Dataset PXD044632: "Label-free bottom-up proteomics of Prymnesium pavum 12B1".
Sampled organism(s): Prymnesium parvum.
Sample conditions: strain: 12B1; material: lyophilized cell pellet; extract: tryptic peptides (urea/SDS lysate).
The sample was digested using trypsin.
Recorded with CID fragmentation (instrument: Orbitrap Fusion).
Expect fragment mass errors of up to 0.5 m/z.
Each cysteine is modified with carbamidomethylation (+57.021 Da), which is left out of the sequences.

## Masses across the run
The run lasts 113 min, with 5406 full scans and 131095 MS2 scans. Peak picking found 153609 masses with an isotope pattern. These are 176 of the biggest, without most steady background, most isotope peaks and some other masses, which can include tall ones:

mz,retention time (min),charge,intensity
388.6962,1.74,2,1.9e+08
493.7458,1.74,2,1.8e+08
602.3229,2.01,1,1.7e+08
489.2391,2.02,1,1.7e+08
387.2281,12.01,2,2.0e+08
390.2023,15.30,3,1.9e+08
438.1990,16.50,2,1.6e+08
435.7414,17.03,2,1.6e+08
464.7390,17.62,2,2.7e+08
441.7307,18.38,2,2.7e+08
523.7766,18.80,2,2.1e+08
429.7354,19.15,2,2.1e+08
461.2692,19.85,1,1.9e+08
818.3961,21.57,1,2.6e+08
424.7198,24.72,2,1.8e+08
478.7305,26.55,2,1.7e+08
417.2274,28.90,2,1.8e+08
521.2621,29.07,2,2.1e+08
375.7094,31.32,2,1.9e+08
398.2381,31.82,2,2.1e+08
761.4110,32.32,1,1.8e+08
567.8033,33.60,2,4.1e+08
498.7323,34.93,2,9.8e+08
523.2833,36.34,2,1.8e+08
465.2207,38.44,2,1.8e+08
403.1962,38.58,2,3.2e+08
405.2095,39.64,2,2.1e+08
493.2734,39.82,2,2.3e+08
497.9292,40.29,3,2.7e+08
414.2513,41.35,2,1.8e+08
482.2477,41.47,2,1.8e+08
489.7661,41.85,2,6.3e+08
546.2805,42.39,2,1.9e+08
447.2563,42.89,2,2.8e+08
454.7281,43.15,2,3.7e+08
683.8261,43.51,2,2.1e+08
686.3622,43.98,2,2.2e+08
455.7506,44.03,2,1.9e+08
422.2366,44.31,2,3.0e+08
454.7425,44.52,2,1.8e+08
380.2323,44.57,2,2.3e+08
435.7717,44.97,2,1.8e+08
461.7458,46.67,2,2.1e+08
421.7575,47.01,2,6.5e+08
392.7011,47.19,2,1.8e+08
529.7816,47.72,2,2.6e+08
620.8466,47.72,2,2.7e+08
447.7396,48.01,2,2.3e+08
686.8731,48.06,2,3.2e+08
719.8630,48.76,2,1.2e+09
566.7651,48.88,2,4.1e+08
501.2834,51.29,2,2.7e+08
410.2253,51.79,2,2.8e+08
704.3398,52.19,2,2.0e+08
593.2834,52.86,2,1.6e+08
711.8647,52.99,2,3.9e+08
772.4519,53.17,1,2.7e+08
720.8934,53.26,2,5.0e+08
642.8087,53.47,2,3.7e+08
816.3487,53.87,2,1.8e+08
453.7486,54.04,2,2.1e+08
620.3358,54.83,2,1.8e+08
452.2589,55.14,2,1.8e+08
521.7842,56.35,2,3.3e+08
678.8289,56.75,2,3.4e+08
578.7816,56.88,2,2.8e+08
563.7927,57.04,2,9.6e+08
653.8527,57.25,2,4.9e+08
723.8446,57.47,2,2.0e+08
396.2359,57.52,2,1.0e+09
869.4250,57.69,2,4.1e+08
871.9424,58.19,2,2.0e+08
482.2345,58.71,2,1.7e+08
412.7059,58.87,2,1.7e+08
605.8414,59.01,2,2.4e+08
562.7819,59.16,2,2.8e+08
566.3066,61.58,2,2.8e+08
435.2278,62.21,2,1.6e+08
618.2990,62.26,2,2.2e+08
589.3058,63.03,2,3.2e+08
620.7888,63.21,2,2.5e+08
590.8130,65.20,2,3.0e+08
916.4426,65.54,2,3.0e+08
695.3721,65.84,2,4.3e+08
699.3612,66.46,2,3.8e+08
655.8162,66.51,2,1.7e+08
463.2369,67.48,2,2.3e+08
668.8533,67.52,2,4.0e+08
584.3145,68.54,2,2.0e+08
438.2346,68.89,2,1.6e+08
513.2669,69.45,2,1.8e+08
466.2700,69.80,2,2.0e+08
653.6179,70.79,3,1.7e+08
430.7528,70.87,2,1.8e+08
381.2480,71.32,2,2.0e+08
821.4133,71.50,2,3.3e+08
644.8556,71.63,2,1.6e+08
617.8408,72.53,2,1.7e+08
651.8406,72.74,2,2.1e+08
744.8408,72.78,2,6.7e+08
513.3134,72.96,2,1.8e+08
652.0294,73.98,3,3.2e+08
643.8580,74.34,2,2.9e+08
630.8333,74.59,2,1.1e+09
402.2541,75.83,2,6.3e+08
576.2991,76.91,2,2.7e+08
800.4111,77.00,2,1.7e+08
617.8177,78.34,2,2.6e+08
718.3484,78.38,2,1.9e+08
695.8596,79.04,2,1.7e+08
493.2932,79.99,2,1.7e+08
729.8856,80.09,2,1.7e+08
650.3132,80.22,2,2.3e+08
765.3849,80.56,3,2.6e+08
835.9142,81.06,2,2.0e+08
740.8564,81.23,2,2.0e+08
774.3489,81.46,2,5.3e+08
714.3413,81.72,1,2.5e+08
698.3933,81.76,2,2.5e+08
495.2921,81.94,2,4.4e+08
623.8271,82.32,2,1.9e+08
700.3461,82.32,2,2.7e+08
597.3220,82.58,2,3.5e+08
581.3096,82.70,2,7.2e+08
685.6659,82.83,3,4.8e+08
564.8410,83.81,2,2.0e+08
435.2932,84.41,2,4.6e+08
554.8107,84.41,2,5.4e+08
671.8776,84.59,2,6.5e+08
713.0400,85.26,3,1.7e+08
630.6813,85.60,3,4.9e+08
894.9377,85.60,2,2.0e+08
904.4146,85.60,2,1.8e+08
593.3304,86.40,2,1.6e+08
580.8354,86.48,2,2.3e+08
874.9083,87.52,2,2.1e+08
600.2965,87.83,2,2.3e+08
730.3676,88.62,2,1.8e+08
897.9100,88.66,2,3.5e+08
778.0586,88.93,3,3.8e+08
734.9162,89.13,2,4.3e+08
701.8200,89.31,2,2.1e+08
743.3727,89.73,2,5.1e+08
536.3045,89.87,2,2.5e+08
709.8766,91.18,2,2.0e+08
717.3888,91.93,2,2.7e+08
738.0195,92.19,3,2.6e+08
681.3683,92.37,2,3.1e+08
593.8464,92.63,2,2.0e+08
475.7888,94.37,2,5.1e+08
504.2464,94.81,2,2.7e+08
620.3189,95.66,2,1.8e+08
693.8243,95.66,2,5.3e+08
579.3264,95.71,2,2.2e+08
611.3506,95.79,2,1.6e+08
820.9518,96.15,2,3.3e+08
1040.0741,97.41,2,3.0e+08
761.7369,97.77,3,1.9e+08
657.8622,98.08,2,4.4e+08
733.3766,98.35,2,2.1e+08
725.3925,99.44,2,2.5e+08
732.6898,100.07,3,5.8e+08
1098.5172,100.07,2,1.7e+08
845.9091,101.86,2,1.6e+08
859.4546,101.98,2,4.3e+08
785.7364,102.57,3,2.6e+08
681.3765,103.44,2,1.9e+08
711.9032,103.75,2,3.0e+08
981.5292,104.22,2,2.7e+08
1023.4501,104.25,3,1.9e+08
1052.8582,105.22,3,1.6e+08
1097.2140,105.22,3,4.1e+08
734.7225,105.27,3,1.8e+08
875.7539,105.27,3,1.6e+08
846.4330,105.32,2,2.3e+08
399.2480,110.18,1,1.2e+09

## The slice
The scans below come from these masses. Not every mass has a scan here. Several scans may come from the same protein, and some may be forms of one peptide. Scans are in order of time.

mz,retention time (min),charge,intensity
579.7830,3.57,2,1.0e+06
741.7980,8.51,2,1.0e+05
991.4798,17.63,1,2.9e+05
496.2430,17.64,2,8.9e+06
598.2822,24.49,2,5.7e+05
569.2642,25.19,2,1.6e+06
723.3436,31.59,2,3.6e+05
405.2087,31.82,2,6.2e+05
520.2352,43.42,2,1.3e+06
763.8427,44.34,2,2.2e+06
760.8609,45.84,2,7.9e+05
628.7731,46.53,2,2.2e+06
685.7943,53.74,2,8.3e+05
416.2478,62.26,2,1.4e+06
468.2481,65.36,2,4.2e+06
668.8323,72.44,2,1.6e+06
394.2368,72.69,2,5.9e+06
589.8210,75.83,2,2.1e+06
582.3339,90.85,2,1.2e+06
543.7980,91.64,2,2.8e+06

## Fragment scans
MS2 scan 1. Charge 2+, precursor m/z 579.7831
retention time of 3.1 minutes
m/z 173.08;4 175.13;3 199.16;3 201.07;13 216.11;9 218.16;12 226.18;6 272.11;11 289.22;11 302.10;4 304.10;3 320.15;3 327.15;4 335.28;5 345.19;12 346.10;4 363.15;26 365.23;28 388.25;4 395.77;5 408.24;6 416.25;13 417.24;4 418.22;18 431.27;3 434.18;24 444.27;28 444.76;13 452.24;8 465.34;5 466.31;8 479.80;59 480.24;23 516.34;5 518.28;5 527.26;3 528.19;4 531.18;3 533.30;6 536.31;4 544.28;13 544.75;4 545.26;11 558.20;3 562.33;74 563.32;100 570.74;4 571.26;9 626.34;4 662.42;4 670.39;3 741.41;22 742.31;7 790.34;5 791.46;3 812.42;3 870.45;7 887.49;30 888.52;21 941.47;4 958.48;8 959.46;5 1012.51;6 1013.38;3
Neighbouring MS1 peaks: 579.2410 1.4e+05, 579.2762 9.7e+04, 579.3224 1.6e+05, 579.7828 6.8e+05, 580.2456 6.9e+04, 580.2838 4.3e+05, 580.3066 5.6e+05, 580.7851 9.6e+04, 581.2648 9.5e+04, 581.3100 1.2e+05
Likeliest peptide: AEAPKEDEAAK, probability 0.99
Protein: Elongation factor 1-beta (AB1Y20_000683, A0AB34K8Q3)
Assignments: 173.08 [a2+] | 201.07 [b2+] | 218.16 [y2+] | 272.11 [b3+] | 289.22 [y3+] | 395.77 [y7++] | 418.22 [y4+] | 444.27 [y8++] | 479.80 [y9++] | 480.24 [b5-NH3+] | 533.30 [y5+] | 544.28 [y10++] | 570.74 [parent-H2O++] | 626.34 [b6+] | 662.42 [y6+] | 741.41 [b7+] | 742.31 [b7+ M+1] | 790.34 [y7+] | 791.46 [y7+ M+1] | 887.49 [y8+] | 888.52 [y8+ M+1] | 958.48 [y9+] | 959.46 [y9+ M+1] | 1012.51 [b10+] | 1013.38 [b10+ M+1]

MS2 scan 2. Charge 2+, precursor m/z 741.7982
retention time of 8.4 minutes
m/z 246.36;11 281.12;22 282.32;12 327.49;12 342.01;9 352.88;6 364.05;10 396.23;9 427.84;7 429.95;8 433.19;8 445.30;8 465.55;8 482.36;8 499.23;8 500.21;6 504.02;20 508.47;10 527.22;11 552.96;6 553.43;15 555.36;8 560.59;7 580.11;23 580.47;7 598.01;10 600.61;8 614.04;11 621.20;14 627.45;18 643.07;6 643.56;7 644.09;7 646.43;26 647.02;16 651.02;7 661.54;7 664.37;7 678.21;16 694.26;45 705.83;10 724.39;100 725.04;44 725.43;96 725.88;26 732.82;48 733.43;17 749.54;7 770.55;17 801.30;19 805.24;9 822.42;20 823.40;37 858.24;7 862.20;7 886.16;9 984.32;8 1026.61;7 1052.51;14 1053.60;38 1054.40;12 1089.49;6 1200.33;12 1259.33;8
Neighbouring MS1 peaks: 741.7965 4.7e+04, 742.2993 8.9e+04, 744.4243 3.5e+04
Likeliest peptide: QTEACAQNGDCTK, probability 0.75
Protein: VDE lipocalin domain-containing protein (AB1Y20_011938, A0AB34IM11), if the peptide is right
Assignments: 342.01 [b3-NH3+] | 527.22 [y9++] | 580.11 [y5+] | 627.45 [y11++] | 694.26 [y6+] | 732.82 [parent-H2O++] | 805.24 [y7-NH3+] | 822.42 [y7+] | 1053.60 [y9+]

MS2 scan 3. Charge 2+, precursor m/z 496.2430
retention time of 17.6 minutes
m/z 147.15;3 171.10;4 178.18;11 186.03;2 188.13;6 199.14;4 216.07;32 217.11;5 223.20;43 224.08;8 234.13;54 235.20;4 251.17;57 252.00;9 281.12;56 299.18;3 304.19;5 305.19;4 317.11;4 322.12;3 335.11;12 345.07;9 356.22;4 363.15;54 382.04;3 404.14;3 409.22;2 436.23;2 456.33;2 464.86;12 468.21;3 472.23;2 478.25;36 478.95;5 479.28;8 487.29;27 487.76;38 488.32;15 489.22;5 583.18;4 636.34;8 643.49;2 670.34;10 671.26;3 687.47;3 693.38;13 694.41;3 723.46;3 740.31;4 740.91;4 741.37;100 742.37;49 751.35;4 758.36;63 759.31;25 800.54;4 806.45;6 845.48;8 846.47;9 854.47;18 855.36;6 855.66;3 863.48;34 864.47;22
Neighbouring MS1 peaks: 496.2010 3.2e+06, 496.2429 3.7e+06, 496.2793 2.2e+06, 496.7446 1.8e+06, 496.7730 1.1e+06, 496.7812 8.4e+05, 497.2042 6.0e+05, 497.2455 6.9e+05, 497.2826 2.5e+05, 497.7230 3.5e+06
Likeliest peptide: HIASFSDSK, probability 0.99
Protein: Elongation factor 1-beta (AB1Y20_000683, A0AB34K8Q3)
Assignments: 147.15 [y1+] | 223.20 [a2+] | 234.13 [y2+] | 251.17 [b2+] | 304.19 [b3-H2O+] | 322.12 [b3+] | 409.22 [b4+] | 436.23 [y4+] | 487.29 [parent-H2O++] | 643.49 [b6+] | 670.34 [y6+] | 671.26 [y6+ M+1] | 740.31 [b7-H2O+] | 741.37 [y7+] | 742.37 [y7+ M+1] | 758.36 [b7+] | 759.31 [b7+ M+1] | 845.48 [b8+] | 854.47 [y8+] | 855.36 [y8+ M+1]

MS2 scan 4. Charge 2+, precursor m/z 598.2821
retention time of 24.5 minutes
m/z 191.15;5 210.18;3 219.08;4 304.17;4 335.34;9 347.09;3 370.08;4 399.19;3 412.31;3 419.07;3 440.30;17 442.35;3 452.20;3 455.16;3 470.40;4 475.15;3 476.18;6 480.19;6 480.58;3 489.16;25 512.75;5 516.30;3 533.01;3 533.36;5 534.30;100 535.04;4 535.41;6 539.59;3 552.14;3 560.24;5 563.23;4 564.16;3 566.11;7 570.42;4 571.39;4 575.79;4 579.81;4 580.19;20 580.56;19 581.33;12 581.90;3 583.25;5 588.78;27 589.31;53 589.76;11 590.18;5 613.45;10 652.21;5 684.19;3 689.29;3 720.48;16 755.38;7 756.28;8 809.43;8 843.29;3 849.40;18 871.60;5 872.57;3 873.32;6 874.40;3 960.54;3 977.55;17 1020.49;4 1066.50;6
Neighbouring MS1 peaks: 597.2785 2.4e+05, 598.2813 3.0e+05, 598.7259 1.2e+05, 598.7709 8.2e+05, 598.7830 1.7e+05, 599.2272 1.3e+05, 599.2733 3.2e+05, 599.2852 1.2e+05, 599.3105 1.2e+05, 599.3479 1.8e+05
Likeliest peptide: SMQEGNTLSTK, probability 0.95
Protein: Guanylate cyclase domain-containing protein (AB1Y20_013451, A0AB34IFW4)
Assignments: 191.15 [a2+] | 219.08 [b2+] | 335.34 [y3+] | 347.09 [b3+] | 476.18 [b4+] | 489.16 [y9++] | 516.30 [b5-NH3+] | 533.36 [b5+] | 589.31 [parent-H2O++] | 720.48 [y7+] | 849.40 [y8+] | 960.54 [y9-NH3+] | 977.55 [y9+]

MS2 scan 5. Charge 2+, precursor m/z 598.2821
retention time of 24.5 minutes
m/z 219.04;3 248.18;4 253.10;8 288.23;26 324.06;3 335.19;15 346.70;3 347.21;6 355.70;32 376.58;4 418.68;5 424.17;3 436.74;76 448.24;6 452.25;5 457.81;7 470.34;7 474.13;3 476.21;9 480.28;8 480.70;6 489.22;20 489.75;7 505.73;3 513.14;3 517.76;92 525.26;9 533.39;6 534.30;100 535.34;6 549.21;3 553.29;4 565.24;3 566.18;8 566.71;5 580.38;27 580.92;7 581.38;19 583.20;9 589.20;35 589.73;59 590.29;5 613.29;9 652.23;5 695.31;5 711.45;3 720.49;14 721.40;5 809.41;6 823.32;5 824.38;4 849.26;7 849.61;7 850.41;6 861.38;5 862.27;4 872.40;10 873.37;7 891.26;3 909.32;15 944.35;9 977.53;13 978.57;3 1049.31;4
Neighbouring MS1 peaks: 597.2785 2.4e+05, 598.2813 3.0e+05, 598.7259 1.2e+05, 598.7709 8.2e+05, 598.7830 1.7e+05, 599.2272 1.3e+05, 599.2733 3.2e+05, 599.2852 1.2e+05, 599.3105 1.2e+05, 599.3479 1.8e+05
Same precursor as scan 4 and at about the same time. The peaks in common include scan 4's b2+, b3+, b4+, y3+, y7+, y9+ and y9++.
Likeliest peptide: SMQEGNTLSTK, probability 0.99
Protein: Guanylate cyclase domain-containing protein (AB1Y20_013451, A0AB34IFW4)
Assignments: 219.04 [b2+] | 248.18 [y2+] | 335.19 [y3+] | 347.21 [b3+] | 476.21 [b4+] | 480.28 [y9-H2O++] | 489.22 [y9++] | 589.73 [parent-H2O++] | 720.49 [y7+] | 721.40 [y7+ M+1] | 861.38 [b8+] | 977.53 [y9+] | 978.57 [y9+ M+1]

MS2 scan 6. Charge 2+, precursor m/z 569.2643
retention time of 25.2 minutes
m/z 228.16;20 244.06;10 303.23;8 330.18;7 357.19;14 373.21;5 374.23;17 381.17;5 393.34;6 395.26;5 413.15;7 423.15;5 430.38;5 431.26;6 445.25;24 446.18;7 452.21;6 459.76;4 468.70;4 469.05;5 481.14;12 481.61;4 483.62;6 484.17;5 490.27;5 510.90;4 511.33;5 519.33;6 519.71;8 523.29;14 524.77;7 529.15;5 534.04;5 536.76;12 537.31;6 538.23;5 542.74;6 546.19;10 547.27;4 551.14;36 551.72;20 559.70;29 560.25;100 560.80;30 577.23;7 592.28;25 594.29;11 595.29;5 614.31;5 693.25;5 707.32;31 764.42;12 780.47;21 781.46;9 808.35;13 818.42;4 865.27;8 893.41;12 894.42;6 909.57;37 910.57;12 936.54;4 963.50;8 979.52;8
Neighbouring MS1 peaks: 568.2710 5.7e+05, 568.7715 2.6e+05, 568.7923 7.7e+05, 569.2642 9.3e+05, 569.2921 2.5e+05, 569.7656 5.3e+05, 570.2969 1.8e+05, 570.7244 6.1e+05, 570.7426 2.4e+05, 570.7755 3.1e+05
Likeliest peptide: ASGNTDFAAQR, probability 0.99
Protein: Uncharacterized protein (AB1Y20_009216, A0AB34K4C1)
Assignments: 303.23 [y2+] | 330.18 [b4+] | 357.19 [y3-NH3+] | 374.23 [y3+] | 413.15 [b5-H2O+] | 431.26 [b5+] | 445.25 [y4+] | 446.18 [y4+ M+1] | 490.27 [y9++] | 529.15 [b6-NH3+] | 546.19 [b6+] | 547.27 [b6+ M+1] | 560.25 [parent-H2O++] | 592.28 [y5+] | 693.25 [b7+] | 707.32 [y6+] | 764.42 [b8+] | 808.35 [y7+] | 818.42 [b9-NH3+] | 963.50 [b10+] | 979.52 [y9+]

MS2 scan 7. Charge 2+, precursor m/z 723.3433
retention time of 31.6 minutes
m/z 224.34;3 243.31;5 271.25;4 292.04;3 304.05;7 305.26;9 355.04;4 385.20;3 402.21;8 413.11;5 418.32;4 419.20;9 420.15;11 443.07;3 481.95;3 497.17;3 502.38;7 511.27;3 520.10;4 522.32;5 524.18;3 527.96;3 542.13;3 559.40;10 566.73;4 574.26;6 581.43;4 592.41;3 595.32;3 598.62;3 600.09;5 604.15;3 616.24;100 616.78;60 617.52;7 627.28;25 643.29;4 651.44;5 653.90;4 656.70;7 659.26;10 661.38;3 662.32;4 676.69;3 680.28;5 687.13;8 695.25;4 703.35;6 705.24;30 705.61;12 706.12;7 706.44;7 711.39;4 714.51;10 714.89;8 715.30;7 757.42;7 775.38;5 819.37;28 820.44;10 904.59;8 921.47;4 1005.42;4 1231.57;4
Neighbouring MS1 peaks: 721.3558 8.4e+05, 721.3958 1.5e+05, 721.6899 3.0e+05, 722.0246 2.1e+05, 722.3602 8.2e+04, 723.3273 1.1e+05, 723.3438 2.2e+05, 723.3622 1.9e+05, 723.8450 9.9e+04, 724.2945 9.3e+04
Likeliest peptide: none found

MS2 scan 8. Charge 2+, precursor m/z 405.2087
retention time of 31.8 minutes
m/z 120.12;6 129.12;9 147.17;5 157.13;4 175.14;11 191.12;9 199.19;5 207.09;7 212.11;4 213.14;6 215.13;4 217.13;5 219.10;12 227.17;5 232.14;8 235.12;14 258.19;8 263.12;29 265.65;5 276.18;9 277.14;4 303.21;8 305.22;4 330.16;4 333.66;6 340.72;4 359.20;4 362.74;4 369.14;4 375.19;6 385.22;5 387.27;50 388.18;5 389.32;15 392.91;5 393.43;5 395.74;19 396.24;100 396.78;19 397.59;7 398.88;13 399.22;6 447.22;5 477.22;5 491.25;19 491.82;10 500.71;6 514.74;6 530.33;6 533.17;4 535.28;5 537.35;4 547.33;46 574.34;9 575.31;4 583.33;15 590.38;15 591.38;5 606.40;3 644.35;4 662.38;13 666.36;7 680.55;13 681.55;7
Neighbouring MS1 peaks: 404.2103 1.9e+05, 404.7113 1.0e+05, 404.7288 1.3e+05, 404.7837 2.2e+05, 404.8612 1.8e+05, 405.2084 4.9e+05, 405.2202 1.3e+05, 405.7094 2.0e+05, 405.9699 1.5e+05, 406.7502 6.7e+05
Likeliest peptide: FDGTITR, probability 0.98
Protein: Guanylate cyclase domain-containing protein (AB1Y20_013451, A0AB34IFW4)
Assignments: 157.13 [y1-H2O+] | 175.14 [y1+] | 235.12 [a2+] | 258.19 [y2-H2O+] | 263.12 [b2+] | 276.18 [y2+] | 389.32 [y3+] | 396.24 [parent-H2O++] | 530.33 [y5-NH3+] | 547.33 [y5+] | 644.35 [y6-H2O+] | 662.38 [y6+]

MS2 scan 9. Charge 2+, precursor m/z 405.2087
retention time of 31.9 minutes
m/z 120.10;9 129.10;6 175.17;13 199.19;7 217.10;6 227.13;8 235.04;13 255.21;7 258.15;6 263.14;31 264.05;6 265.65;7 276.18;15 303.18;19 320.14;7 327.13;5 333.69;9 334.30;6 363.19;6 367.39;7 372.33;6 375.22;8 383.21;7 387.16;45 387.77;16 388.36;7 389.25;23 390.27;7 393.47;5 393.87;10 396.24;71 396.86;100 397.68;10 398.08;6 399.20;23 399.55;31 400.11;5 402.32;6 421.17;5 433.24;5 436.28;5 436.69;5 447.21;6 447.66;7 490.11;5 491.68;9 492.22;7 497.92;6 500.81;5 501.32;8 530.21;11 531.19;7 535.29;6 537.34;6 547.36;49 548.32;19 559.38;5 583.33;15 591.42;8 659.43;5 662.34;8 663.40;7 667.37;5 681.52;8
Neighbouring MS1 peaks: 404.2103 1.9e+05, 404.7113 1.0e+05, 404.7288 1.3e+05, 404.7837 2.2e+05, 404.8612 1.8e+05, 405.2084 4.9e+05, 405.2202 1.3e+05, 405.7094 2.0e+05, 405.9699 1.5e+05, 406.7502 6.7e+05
The same precursor as scan 8 and at about the same time. Recurring here: that scan's b2+, y1+, y2+, y3+, y5+ and y6+.
Likeliest peptide: FDGTITR, probability 0.99
Protein: Guanylate cyclase domain-containing protein (AB1Y20_013451, A0AB34IFW4)
Assignments: 175.17 [y1+] | 235.04 [a2+] | 258.15 [y2-H2O+] | 263.14 [b2+] | 276.18 [y2+] | 320.14 [b3+] | 389.25 [y3+] | 390.27 [y3+ M+1] | 396.24 [parent-H2O++] | 421.17 [b4+] | 547.36 [y5+] | 548.32 [y5+ M+1] | 662.34 [y6+]

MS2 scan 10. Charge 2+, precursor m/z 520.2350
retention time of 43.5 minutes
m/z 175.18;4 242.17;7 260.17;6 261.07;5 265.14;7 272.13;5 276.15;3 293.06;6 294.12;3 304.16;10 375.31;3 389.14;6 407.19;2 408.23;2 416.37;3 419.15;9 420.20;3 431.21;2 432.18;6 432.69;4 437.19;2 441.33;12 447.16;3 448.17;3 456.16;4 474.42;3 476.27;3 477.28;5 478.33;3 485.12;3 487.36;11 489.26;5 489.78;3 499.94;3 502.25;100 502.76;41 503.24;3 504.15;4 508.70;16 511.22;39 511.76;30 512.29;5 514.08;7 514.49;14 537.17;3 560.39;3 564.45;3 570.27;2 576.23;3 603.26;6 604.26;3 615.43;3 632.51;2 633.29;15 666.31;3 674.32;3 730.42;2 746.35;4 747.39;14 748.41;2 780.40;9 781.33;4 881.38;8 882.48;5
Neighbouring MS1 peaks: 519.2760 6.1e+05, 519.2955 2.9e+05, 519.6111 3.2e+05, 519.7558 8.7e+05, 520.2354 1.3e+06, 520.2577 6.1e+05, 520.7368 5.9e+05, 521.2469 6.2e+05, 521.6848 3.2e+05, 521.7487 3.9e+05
Likeliest peptide: GTTFDVDER, probability 0.99
Protein: Mitogen-activated protein kinase (AB1Y20_005789, A0AB34J0F1)
Assignments: 175.18 [y1+] | 242.17 [b3-H2O+] | 260.17 [b3+] | 304.16 [y2+] | 389.14 [b4-H2O+] | 407.19 [b4+] | 419.15 [y3+] | 420.20 [y3+ M+1] | 441.33 [y7++] | 504.15 [b5-H2O+] | 511.22 [parent-H2O++] | 603.26 [b6-H2O+] | 633.29 [y5+] | 780.40 [y6+] | 781.33 [y6+ M+1] | 881.38 [y7+] | 882.48 [y7+ M+1]

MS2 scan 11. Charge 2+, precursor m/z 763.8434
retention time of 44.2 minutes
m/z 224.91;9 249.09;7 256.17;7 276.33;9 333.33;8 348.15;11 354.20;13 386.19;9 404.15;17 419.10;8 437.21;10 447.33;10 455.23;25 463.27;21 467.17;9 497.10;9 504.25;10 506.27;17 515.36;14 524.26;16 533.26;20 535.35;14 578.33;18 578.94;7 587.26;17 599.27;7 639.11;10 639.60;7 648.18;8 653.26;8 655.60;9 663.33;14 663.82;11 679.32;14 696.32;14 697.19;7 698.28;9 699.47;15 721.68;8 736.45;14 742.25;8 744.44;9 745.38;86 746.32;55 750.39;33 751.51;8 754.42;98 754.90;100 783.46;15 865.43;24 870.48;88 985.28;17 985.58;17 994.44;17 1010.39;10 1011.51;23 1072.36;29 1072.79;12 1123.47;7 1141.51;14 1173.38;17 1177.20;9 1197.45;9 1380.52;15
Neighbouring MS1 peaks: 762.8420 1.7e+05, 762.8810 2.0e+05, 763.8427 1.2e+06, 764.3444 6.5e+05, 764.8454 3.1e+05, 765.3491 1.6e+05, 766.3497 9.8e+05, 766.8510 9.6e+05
Likeliest peptide: ISNAFEDATDCKR, probability 0.99
Protein: Mitogen-activated protein kinase (AB1Y20_005789, A0AB34J0F1)
Assignments: 386.19 [b4+] | 463.27 [y3+] | 515.36 [b5-H2O+] | 533.26 [b5+] | 578.33 [y4+] | 663.82 [y11++] | 679.32 [y5+] | 750.39 [y6+] | 751.51 [y6+ M+1] | 754.90 [parent-H2O++] | 865.43 [y7+] | 994.44 [y8+] | 1123.47 [y9-H2O+] | 1141.51 [y9+]

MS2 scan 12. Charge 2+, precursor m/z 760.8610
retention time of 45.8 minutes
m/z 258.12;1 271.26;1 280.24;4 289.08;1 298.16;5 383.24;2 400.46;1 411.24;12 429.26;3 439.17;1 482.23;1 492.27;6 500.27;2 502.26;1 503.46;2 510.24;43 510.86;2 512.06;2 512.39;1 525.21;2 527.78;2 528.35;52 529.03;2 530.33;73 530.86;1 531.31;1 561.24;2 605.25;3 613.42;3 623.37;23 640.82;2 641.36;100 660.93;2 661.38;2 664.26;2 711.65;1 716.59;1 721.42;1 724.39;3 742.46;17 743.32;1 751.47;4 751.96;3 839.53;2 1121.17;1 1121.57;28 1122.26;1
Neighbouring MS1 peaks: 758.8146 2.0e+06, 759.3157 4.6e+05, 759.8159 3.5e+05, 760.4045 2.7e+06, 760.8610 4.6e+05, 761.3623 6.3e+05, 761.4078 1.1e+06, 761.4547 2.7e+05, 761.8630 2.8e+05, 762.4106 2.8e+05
Likeliest peptide: EAAQPNADATLYEK, probability 0.90
Protein: Tetratricopeptide repeat protein 30 (AB1Y20_000279, A0AB34K5E6)
Assignments: 411.24 [y7-H2O++] | 660.93 [y12++] | 724.39 [y6+] | 751.96 [parent-H2O++] | 1121.57 [y10+]

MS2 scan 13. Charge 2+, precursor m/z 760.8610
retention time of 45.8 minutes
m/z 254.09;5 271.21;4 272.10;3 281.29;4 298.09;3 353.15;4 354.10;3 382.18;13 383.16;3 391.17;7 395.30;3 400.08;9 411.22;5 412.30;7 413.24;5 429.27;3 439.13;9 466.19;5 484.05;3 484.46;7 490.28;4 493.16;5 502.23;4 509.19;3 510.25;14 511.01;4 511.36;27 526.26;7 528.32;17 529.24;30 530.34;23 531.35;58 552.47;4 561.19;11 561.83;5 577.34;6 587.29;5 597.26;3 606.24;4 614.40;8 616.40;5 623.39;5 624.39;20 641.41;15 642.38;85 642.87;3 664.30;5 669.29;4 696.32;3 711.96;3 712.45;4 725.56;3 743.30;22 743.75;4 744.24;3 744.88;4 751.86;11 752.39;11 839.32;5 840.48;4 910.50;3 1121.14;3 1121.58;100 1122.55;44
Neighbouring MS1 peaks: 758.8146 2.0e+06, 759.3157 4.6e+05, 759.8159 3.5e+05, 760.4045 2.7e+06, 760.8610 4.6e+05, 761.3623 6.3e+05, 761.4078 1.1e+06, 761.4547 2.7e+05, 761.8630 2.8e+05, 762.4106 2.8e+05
Likeliest peptide: EAAQPNADATLYEK, probability 0.99
Protein: Tetratricopeptide repeat protein 30 (AB1Y20_000279, A0AB34K5E6)
Assignments: 254.09 [b3-H2O+] | 382.18 [b4-H2O+] | 400.08 [b4+] | 439.13 [y3+] | 561.19 [y10++] | 664.30 [b7-H2O+] | 751.86 [parent-H2O++] | 839.32 [y7+] | 910.50 [y8+] | 1121.58 [y10+] | 1122.55 [y10+ M+1]

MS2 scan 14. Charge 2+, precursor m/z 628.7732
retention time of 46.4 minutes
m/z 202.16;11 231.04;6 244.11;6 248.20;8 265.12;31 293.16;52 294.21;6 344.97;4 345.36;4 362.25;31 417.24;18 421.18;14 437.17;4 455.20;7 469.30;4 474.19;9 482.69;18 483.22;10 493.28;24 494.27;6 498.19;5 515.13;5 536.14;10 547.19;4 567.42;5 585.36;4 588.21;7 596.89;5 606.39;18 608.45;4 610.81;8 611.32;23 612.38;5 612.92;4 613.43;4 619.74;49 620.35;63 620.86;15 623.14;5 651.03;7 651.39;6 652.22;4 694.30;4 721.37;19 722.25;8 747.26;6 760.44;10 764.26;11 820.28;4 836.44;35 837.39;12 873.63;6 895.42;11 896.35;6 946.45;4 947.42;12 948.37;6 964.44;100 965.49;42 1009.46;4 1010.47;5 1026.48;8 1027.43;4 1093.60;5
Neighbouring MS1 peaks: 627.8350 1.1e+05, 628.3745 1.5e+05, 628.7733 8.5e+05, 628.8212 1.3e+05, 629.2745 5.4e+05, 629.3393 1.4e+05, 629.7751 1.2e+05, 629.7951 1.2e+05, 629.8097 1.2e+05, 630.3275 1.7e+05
Likeliest peptide: YEQDDLMNTK, probability 0.99
Protein: Tetratricopeptide repeat protein 30 (AB1Y20_000279, A0AB34K5E6)
Assignments: 248.20 [y2+] | 265.12 [a2+] | 293.16 [b2+] | 362.25 [y3+] | 421.18 [b3+] | 482.69 [y8++] | 493.28 [y4+] | 494.27 [y4+ M+1] | 536.14 [b4+] | 606.39 [y5+] | 619.74 [parent-H2O++] | 651.39 [b5+] | 721.37 [y6+] | 722.25 [y6+ M+1] | 747.26 [b6-NH3+] | 764.26 [b6+] | 836.44 [y7+] | 837.39 [y7+ M+1] | 895.42 [b7+] | 896.35 [b7+ M+1] | 946.45 [y8-H2O+] | 947.42 [y8-NH3+] | 948.37 [y8-NH3+ M+1] | 964.44 [y8+] | 965.49 [y8+ M+1] | 1009.46 [b8+]

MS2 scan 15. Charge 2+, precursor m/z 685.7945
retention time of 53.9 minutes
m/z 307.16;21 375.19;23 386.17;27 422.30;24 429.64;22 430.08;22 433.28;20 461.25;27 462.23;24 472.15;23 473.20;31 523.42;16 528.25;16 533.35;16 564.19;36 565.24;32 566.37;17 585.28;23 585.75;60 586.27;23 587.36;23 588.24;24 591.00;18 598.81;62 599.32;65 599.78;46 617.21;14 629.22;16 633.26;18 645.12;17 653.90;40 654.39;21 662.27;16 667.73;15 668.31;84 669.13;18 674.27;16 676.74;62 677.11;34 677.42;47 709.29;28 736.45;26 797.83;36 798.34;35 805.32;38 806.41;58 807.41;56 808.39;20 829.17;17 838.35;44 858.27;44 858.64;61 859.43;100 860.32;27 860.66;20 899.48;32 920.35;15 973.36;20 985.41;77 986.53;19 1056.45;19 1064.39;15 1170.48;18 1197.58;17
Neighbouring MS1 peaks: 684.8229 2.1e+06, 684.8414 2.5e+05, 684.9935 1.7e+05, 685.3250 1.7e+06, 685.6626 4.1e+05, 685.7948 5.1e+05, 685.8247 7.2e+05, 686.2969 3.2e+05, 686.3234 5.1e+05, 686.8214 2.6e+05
Relative to scan 11, the neutral mass is about 156.10 Da lighter. The peaks in common include scan 11's b4+ and b5+. Moved by the same mass: that scan's y3+ to 307.16 (y2+ here), y4+ to 422.30 (y3+ here), y5+ to 523.42 (y4+ here), y7+ to 709.29 (y6+ here), y8+ to 838.35 (y7+ here).
Likeliest peptide: ISNAFEDATDCK, probability 0.99
Protein: Mitogen-activated protein kinase (AB1Y20_005789, A0AB34J0F1)
Assignments: 307.16 [y2+] | 386.17 [b4+] | 422.30 [y3+] | 523.42 [y4+] | 533.35 [b5+] | 585.75 [y10++] | 629.22 [y11++] | 662.27 [b6+] | 676.74 [parent-H2O++] | 709.29 [y6+] | 838.35 [y7+] | 985.41 [y8+] | 986.53 [y8+ M+1] | 1056.45 [y9+] | 1064.39 [b10+] | 1170.48 [y10+]

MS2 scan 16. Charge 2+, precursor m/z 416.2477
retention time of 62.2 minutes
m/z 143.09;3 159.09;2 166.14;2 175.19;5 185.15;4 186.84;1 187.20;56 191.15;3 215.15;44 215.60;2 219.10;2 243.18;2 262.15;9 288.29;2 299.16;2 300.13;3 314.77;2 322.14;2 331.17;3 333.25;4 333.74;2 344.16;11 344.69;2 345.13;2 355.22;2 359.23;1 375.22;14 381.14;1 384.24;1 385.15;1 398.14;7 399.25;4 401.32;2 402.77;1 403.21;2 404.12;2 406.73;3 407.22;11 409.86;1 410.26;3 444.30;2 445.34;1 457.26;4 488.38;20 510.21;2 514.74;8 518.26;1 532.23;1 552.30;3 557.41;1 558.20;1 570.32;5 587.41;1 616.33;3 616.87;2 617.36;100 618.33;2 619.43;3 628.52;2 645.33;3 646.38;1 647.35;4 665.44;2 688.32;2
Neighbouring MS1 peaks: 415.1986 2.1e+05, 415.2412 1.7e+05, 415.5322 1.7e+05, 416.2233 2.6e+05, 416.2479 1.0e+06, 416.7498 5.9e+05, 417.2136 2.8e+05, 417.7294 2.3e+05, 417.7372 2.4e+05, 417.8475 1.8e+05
Likeliest peptide: TLELLSR, probability 0.98
Protein: ACT domain-containing protein (AB1Y20_013696, A0AB34IJE6)
Assignments: 175.19 [y1+] | 187.20 [a2+] | 215.15 [b2+] | 262.15 [y2+] | 344.16 [b3+] | 375.22 [y3+] | 407.22 [parent-H2O++] | 457.26 [b4+] | 488.38 [y4+] | 552.30 [b5-H2O+] | 570.32 [b5+] | 617.36 [y5+] | 618.33 [y5+ M+1]

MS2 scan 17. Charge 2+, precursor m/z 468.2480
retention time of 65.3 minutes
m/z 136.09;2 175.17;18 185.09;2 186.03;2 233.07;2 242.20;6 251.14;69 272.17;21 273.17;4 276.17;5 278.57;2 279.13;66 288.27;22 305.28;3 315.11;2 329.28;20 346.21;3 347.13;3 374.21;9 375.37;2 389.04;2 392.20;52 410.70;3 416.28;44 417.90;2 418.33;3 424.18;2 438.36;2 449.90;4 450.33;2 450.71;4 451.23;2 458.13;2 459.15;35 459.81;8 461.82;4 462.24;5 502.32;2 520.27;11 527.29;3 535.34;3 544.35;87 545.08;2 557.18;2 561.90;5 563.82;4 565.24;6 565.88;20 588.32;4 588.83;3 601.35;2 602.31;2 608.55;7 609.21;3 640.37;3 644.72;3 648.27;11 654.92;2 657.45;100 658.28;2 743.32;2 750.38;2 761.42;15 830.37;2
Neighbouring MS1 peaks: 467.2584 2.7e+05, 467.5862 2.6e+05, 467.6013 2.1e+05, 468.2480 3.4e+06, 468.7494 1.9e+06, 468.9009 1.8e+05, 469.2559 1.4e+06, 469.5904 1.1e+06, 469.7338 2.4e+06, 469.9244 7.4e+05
Likeliest peptide: DYLQQLR, probability 0.99
Protein: Mitogen-activated protein kinase (AB1Y20_005789, A0AB34J0F1)
Assignments: 175.17 [y1+] | 251.14 [a2+] | 279.13 [b2+] | 288.27 [y2+] | 329.28 [y5++] | 374.21 [b3-H2O+] | 375.37 [b3-H2O+ M+1] | 392.20 [b3+] | 416.28 [y3+] | 459.15 [parent-H2O++] | 520.27 [b4+] | 527.29 [y4-NH3+] | 544.35 [y4+] | 640.37 [y5-NH3+] | 648.27 [b5+] | 657.45 [y5+] | 658.28 [y5+ M+1] | 761.42 [b6+]

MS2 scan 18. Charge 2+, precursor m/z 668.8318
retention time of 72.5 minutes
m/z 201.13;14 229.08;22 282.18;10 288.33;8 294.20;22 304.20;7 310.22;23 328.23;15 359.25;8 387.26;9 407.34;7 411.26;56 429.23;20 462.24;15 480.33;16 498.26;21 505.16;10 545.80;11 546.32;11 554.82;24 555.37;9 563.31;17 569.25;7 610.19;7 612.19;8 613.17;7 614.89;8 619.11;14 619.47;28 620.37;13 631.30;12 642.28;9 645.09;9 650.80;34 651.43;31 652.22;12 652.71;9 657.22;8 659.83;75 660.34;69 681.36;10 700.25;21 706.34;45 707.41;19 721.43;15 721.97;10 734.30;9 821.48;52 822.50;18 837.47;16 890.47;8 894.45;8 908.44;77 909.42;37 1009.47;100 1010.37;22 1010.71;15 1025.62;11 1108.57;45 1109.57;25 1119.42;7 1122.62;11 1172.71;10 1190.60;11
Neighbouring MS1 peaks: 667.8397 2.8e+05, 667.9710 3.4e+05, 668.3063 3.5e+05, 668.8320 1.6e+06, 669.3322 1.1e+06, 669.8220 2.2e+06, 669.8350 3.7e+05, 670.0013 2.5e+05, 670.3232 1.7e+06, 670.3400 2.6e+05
Likeliest peptide: EVVTSDSPDLFK, probability 0.99
Protein: ACT domain-containing protein (AB1Y20_013696, A0AB34IJE6)
Assignments: 201.13 [a2+] | 229.08 [b2+] | 294.20 [y2+] | 310.22 [b3-H2O+] | 328.23 [b3+] | 407.34 [y3+] | 411.26 [b4-H2O+ or y7++] | 429.23 [b4+] | 498.26 [b5-H2O+] | 554.82 [y10++] | 619.47 [y5+] | 620.37 [y5+ M+1] | 631.30 [b6+] | 659.83 [parent-H2O++] | 700.25 [b7-H2O+] | 706.34 [y6+] | 707.41 [y6+ M+1] | 821.48 [y7+] | 822.50 [y7+ M+1] | 890.47 [y8-H2O+] | 908.44 [y8+] | 909.42 [y8+ M+1] | 1009.47 [y9+] | 1010.37 [y9+ M+1] | 1108.57 [y10+] | 1109.57 [y10+ M+1] | 1190.60 [b11+]

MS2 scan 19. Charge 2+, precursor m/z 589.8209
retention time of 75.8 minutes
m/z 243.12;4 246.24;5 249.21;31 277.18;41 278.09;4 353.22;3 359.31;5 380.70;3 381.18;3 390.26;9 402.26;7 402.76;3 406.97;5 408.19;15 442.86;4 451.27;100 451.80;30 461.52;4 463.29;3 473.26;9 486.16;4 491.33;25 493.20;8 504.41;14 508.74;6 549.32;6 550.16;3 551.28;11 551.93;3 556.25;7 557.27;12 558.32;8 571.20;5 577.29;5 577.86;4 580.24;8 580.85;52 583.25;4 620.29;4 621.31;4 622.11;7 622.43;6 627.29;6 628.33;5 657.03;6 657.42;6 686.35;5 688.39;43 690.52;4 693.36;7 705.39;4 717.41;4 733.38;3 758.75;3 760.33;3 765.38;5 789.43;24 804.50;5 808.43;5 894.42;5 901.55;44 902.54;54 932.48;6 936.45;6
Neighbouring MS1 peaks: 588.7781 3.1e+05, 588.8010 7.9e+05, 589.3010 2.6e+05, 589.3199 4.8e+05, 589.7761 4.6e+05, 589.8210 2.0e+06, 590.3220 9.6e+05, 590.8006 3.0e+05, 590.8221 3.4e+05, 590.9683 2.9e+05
Likeliest peptide: YIPVLMSQAR with an M+1 precursor, probability 0.95
Protein: Tetratricopeptide repeat protein 30 (AB1Y20_000279, A0AB34K5E6)
Assignments: 246.24 [y2+] | 249.21 [a2+] | 277.18 [b2+] | 451.27 [y8++] | 473.26 [b4+] | 580.24 [parent-H2O++] | 705.39 [y6+] | 717.41 [b6+] | 901.55 [y8+] | 932.48 [b8+]

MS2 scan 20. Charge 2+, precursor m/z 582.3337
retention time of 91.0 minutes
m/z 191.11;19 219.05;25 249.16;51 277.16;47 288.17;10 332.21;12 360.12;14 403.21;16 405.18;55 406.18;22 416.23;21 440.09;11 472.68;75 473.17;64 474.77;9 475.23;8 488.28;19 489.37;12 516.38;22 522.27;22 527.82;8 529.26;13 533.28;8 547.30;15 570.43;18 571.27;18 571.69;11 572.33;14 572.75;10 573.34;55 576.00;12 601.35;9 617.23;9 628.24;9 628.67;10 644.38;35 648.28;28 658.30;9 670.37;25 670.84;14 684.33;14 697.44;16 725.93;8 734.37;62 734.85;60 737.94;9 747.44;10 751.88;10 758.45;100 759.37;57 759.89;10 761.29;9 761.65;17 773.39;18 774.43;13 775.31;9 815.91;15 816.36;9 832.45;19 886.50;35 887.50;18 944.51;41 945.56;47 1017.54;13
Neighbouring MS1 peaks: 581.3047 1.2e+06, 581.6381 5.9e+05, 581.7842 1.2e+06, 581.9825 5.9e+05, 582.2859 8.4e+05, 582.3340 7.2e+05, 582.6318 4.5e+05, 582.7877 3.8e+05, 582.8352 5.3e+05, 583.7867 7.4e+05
Likeliest peptide: AFLALTDTLAK, probability 0.99
Protein: Tetratricopeptide repeat protein 30 (AB1Y20_000279, A0AB34K5E6)
Assignments: 191.11 [a2+] | 219.05 [b2+] | 332.21 [b3+] | 403.21 [b4+] | 473.17 [y9++] | 488.28 [a5+] | 516.38 [b5+] | 529.26 [y5-H2O+] | 547.30 [y5+] | 573.34 [parent-H2O++] | 648.28 [y6+] | 761.29 [y7+] | 832.45 [y8+] | 945.56 [y9+] | 1017.54 [b10+]

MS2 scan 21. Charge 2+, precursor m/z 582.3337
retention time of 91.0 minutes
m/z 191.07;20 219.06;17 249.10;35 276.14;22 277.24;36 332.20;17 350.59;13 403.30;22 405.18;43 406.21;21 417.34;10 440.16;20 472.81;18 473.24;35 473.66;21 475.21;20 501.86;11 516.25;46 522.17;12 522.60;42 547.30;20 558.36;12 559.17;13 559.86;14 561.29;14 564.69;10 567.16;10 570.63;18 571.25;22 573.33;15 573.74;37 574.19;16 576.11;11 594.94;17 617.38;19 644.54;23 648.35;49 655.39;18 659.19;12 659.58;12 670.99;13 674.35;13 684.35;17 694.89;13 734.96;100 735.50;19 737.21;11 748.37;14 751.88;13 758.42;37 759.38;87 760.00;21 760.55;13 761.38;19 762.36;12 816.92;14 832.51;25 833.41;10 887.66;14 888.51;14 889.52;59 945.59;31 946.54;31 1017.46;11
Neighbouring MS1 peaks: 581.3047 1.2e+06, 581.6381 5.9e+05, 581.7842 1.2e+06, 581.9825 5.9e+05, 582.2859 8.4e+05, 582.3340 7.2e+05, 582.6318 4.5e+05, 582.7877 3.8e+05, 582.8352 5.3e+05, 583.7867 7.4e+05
Same precursor as scan 20 and at about the same time. The peaks in common include that scan's b4+, b5+, y5+, y6+, y7+, y8+, y9+ and y9++.
Likeliest peptide: AFLALTDTLAK, probability 0.99
Protein: Tetratricopeptide repeat protein 30 (AB1Y20_000279, A0AB34K5E6)
Assignments: 191.07 [a2+] | 219.06 [b2+] | 332.20 [b3+] | 403.30 [b4+] | 473.24 [y9++] | 516.25 [b5+] | 547.30 [y5+] | 573.74 [parent-H2O++] | 617.38 [b6+] | 648.35 [y6+] | 761.38 [y7+] | 762.36 [y7+ M+1] | 832.51 [y8+] | 945.59 [y9+] | 946.54 [b9+]

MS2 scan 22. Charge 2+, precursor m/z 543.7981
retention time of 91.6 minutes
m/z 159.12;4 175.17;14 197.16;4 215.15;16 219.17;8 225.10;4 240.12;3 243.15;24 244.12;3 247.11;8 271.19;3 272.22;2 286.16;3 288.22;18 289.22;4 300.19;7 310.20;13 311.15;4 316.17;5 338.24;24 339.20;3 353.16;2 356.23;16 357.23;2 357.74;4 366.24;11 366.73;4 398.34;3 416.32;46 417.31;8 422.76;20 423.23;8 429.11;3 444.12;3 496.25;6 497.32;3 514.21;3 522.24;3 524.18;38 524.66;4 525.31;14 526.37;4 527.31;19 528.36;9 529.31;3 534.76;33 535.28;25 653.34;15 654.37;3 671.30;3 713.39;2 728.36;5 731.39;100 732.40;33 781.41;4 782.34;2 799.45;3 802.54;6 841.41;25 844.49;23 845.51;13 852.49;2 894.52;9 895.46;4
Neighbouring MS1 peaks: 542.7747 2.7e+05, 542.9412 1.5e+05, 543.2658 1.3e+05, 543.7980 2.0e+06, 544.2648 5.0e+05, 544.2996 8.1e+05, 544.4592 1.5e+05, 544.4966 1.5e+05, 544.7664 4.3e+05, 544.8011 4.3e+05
Likeliest peptide: ELIWEQLR, probability 0.99
Protein: Mitogen-activated protein kinase (AB1Y20_005789, A0AB34J0F1)
Assignments: 159.12 [W immonium] | 175.17 [y1+] | 215.15 [a2+] | 225.10 [b2-H2O+] | 243.15 [b2+] | 271.19 [y2-NH3+] | 288.22 [y2+] | 338.24 [b3-H2O+] | 356.23 [b3+] | 357.23 [b3+ M+1] | 366.24 [y5++] | 398.34 [y3-H2O+] | 416.32 [y3+] | 417.31 [y3+ M+1] | 422.76 [y6++] | 527.31 [y4-H2O+] | 528.36 [y4-H2O+ M+1] | 534.76 [parent-H2O++] | 653.34 [b5-H2O+] | 654.37 [b5-H2O+ M+1] | 671.30 [b5+] | 713.39 [y5-H2O+] | 731.39 [y5+] | 732.40 [y5+ M+1] | 781.41 [b6-H2O+] | 799.45 [b6+] | 844.49 [y6+] | 845.51 [y6+ M+1] | 894.52 [b7-H2O+]

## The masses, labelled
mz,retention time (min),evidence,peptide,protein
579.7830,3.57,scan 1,AEAPKEDEAAK,Elongation factor 1-beta (A0AB34K8Q3)
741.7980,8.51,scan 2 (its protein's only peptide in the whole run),QTEACAQNGDCTK (uncertain),"VDE lipocalin domain-containing protein (A0AB34IM11), if the peptide is right (rests on one peptide)"
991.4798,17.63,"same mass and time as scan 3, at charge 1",HIASFSDSK,Elongation factor 1-beta (A0AB34K8Q3)
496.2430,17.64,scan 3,HIASFSDSK,Elongation factor 1-beta (A0AB34K8Q3)
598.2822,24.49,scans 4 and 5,SMQEGNTLSTK,Guanylate cyclase domain-containing protein (A0AB34IFW4)
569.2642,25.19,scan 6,ASGNTDFAAQR,Uncharacterized protein (A0AB34K4C1)
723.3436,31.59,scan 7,no label,-
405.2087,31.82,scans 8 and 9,FDGTITR,Guanylate cyclase domain-containing protein (A0AB34IFW4)
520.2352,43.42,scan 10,GTTFDVDER,Mitogen-activated protein kinase (A0AB34J0F1)
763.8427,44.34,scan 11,ISNAFEDATDCKR,Mitogen-activated protein kinase (A0AB34J0F1)
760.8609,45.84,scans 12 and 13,EAAQPNADATLYEK,Tetratricopeptide repeat protein 30 (A0AB34K5E6)
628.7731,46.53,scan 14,YEQDDLMNTK,Tetratricopeptide repeat protein 30 (A0AB34K5E6)
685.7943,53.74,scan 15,ISNAFEDATDCK,Mitogen-activated protein kinase (A0AB34J0F1)
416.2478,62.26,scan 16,TLELLSR,ACT domain-containing protein (A0AB34IJE6)
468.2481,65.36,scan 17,DYLQQLR,Mitogen-activated protein kinase (A0AB34J0F1)
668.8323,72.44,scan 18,EVVTSDSPDLFK,ACT domain-containing protein (A0AB34IJE6)
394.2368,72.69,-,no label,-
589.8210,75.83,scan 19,YIPVLMSQAR with an M+1 precursor,Tetratricopeptide repeat protein 30 (A0AB34K5E6)
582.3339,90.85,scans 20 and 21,AFLALTDTLAK,Tetratricopeptide repeat protein 30 (A0AB34K5E6)
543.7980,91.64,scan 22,ELIWEQLR,Mitogen-activated protein kinase (A0AB34J0F1)

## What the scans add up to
- Scans 1 and 3: 2 peptides of Elongation factor 1-beta (AB1Y20_000683, A0AB34K8Q3). These scans cover residues 52-60 and 116-126 of its 326 residues.
- Scans 4, 5, 8 and 9: 2 peptides of Guanylate cyclase domain-containing protein (AB1Y20_013451, A0AB34IFW4). These scans cover residues 420-426 and 1312-1322 of its 2167 residues.
- Scans 10, 11, 15, 17 and 22: 5 peptides of Mitogen-activated protein kinase (AB1Y20_005789, A0AB34J0F1). These scans cover residues 14-22, 54-66, 234-240 and 346-353 of its 368 residues.
- Scans 12, 13, 14, 19, 20 and 21: 4 peptides of Tetratricopeptide repeat protein 30 (AB1Y20_000279, A0AB34K5E6). These scans cover residues 154-163, 187-200, 453-462 and 616-626 of its 688 residues.
- Scans 16 and 18: 2 peptides of ACT domain-containing protein (AB1Y20_013696, A0AB34IJE6). These scans cover residues 444-455 and 529-535 of its 733 residues.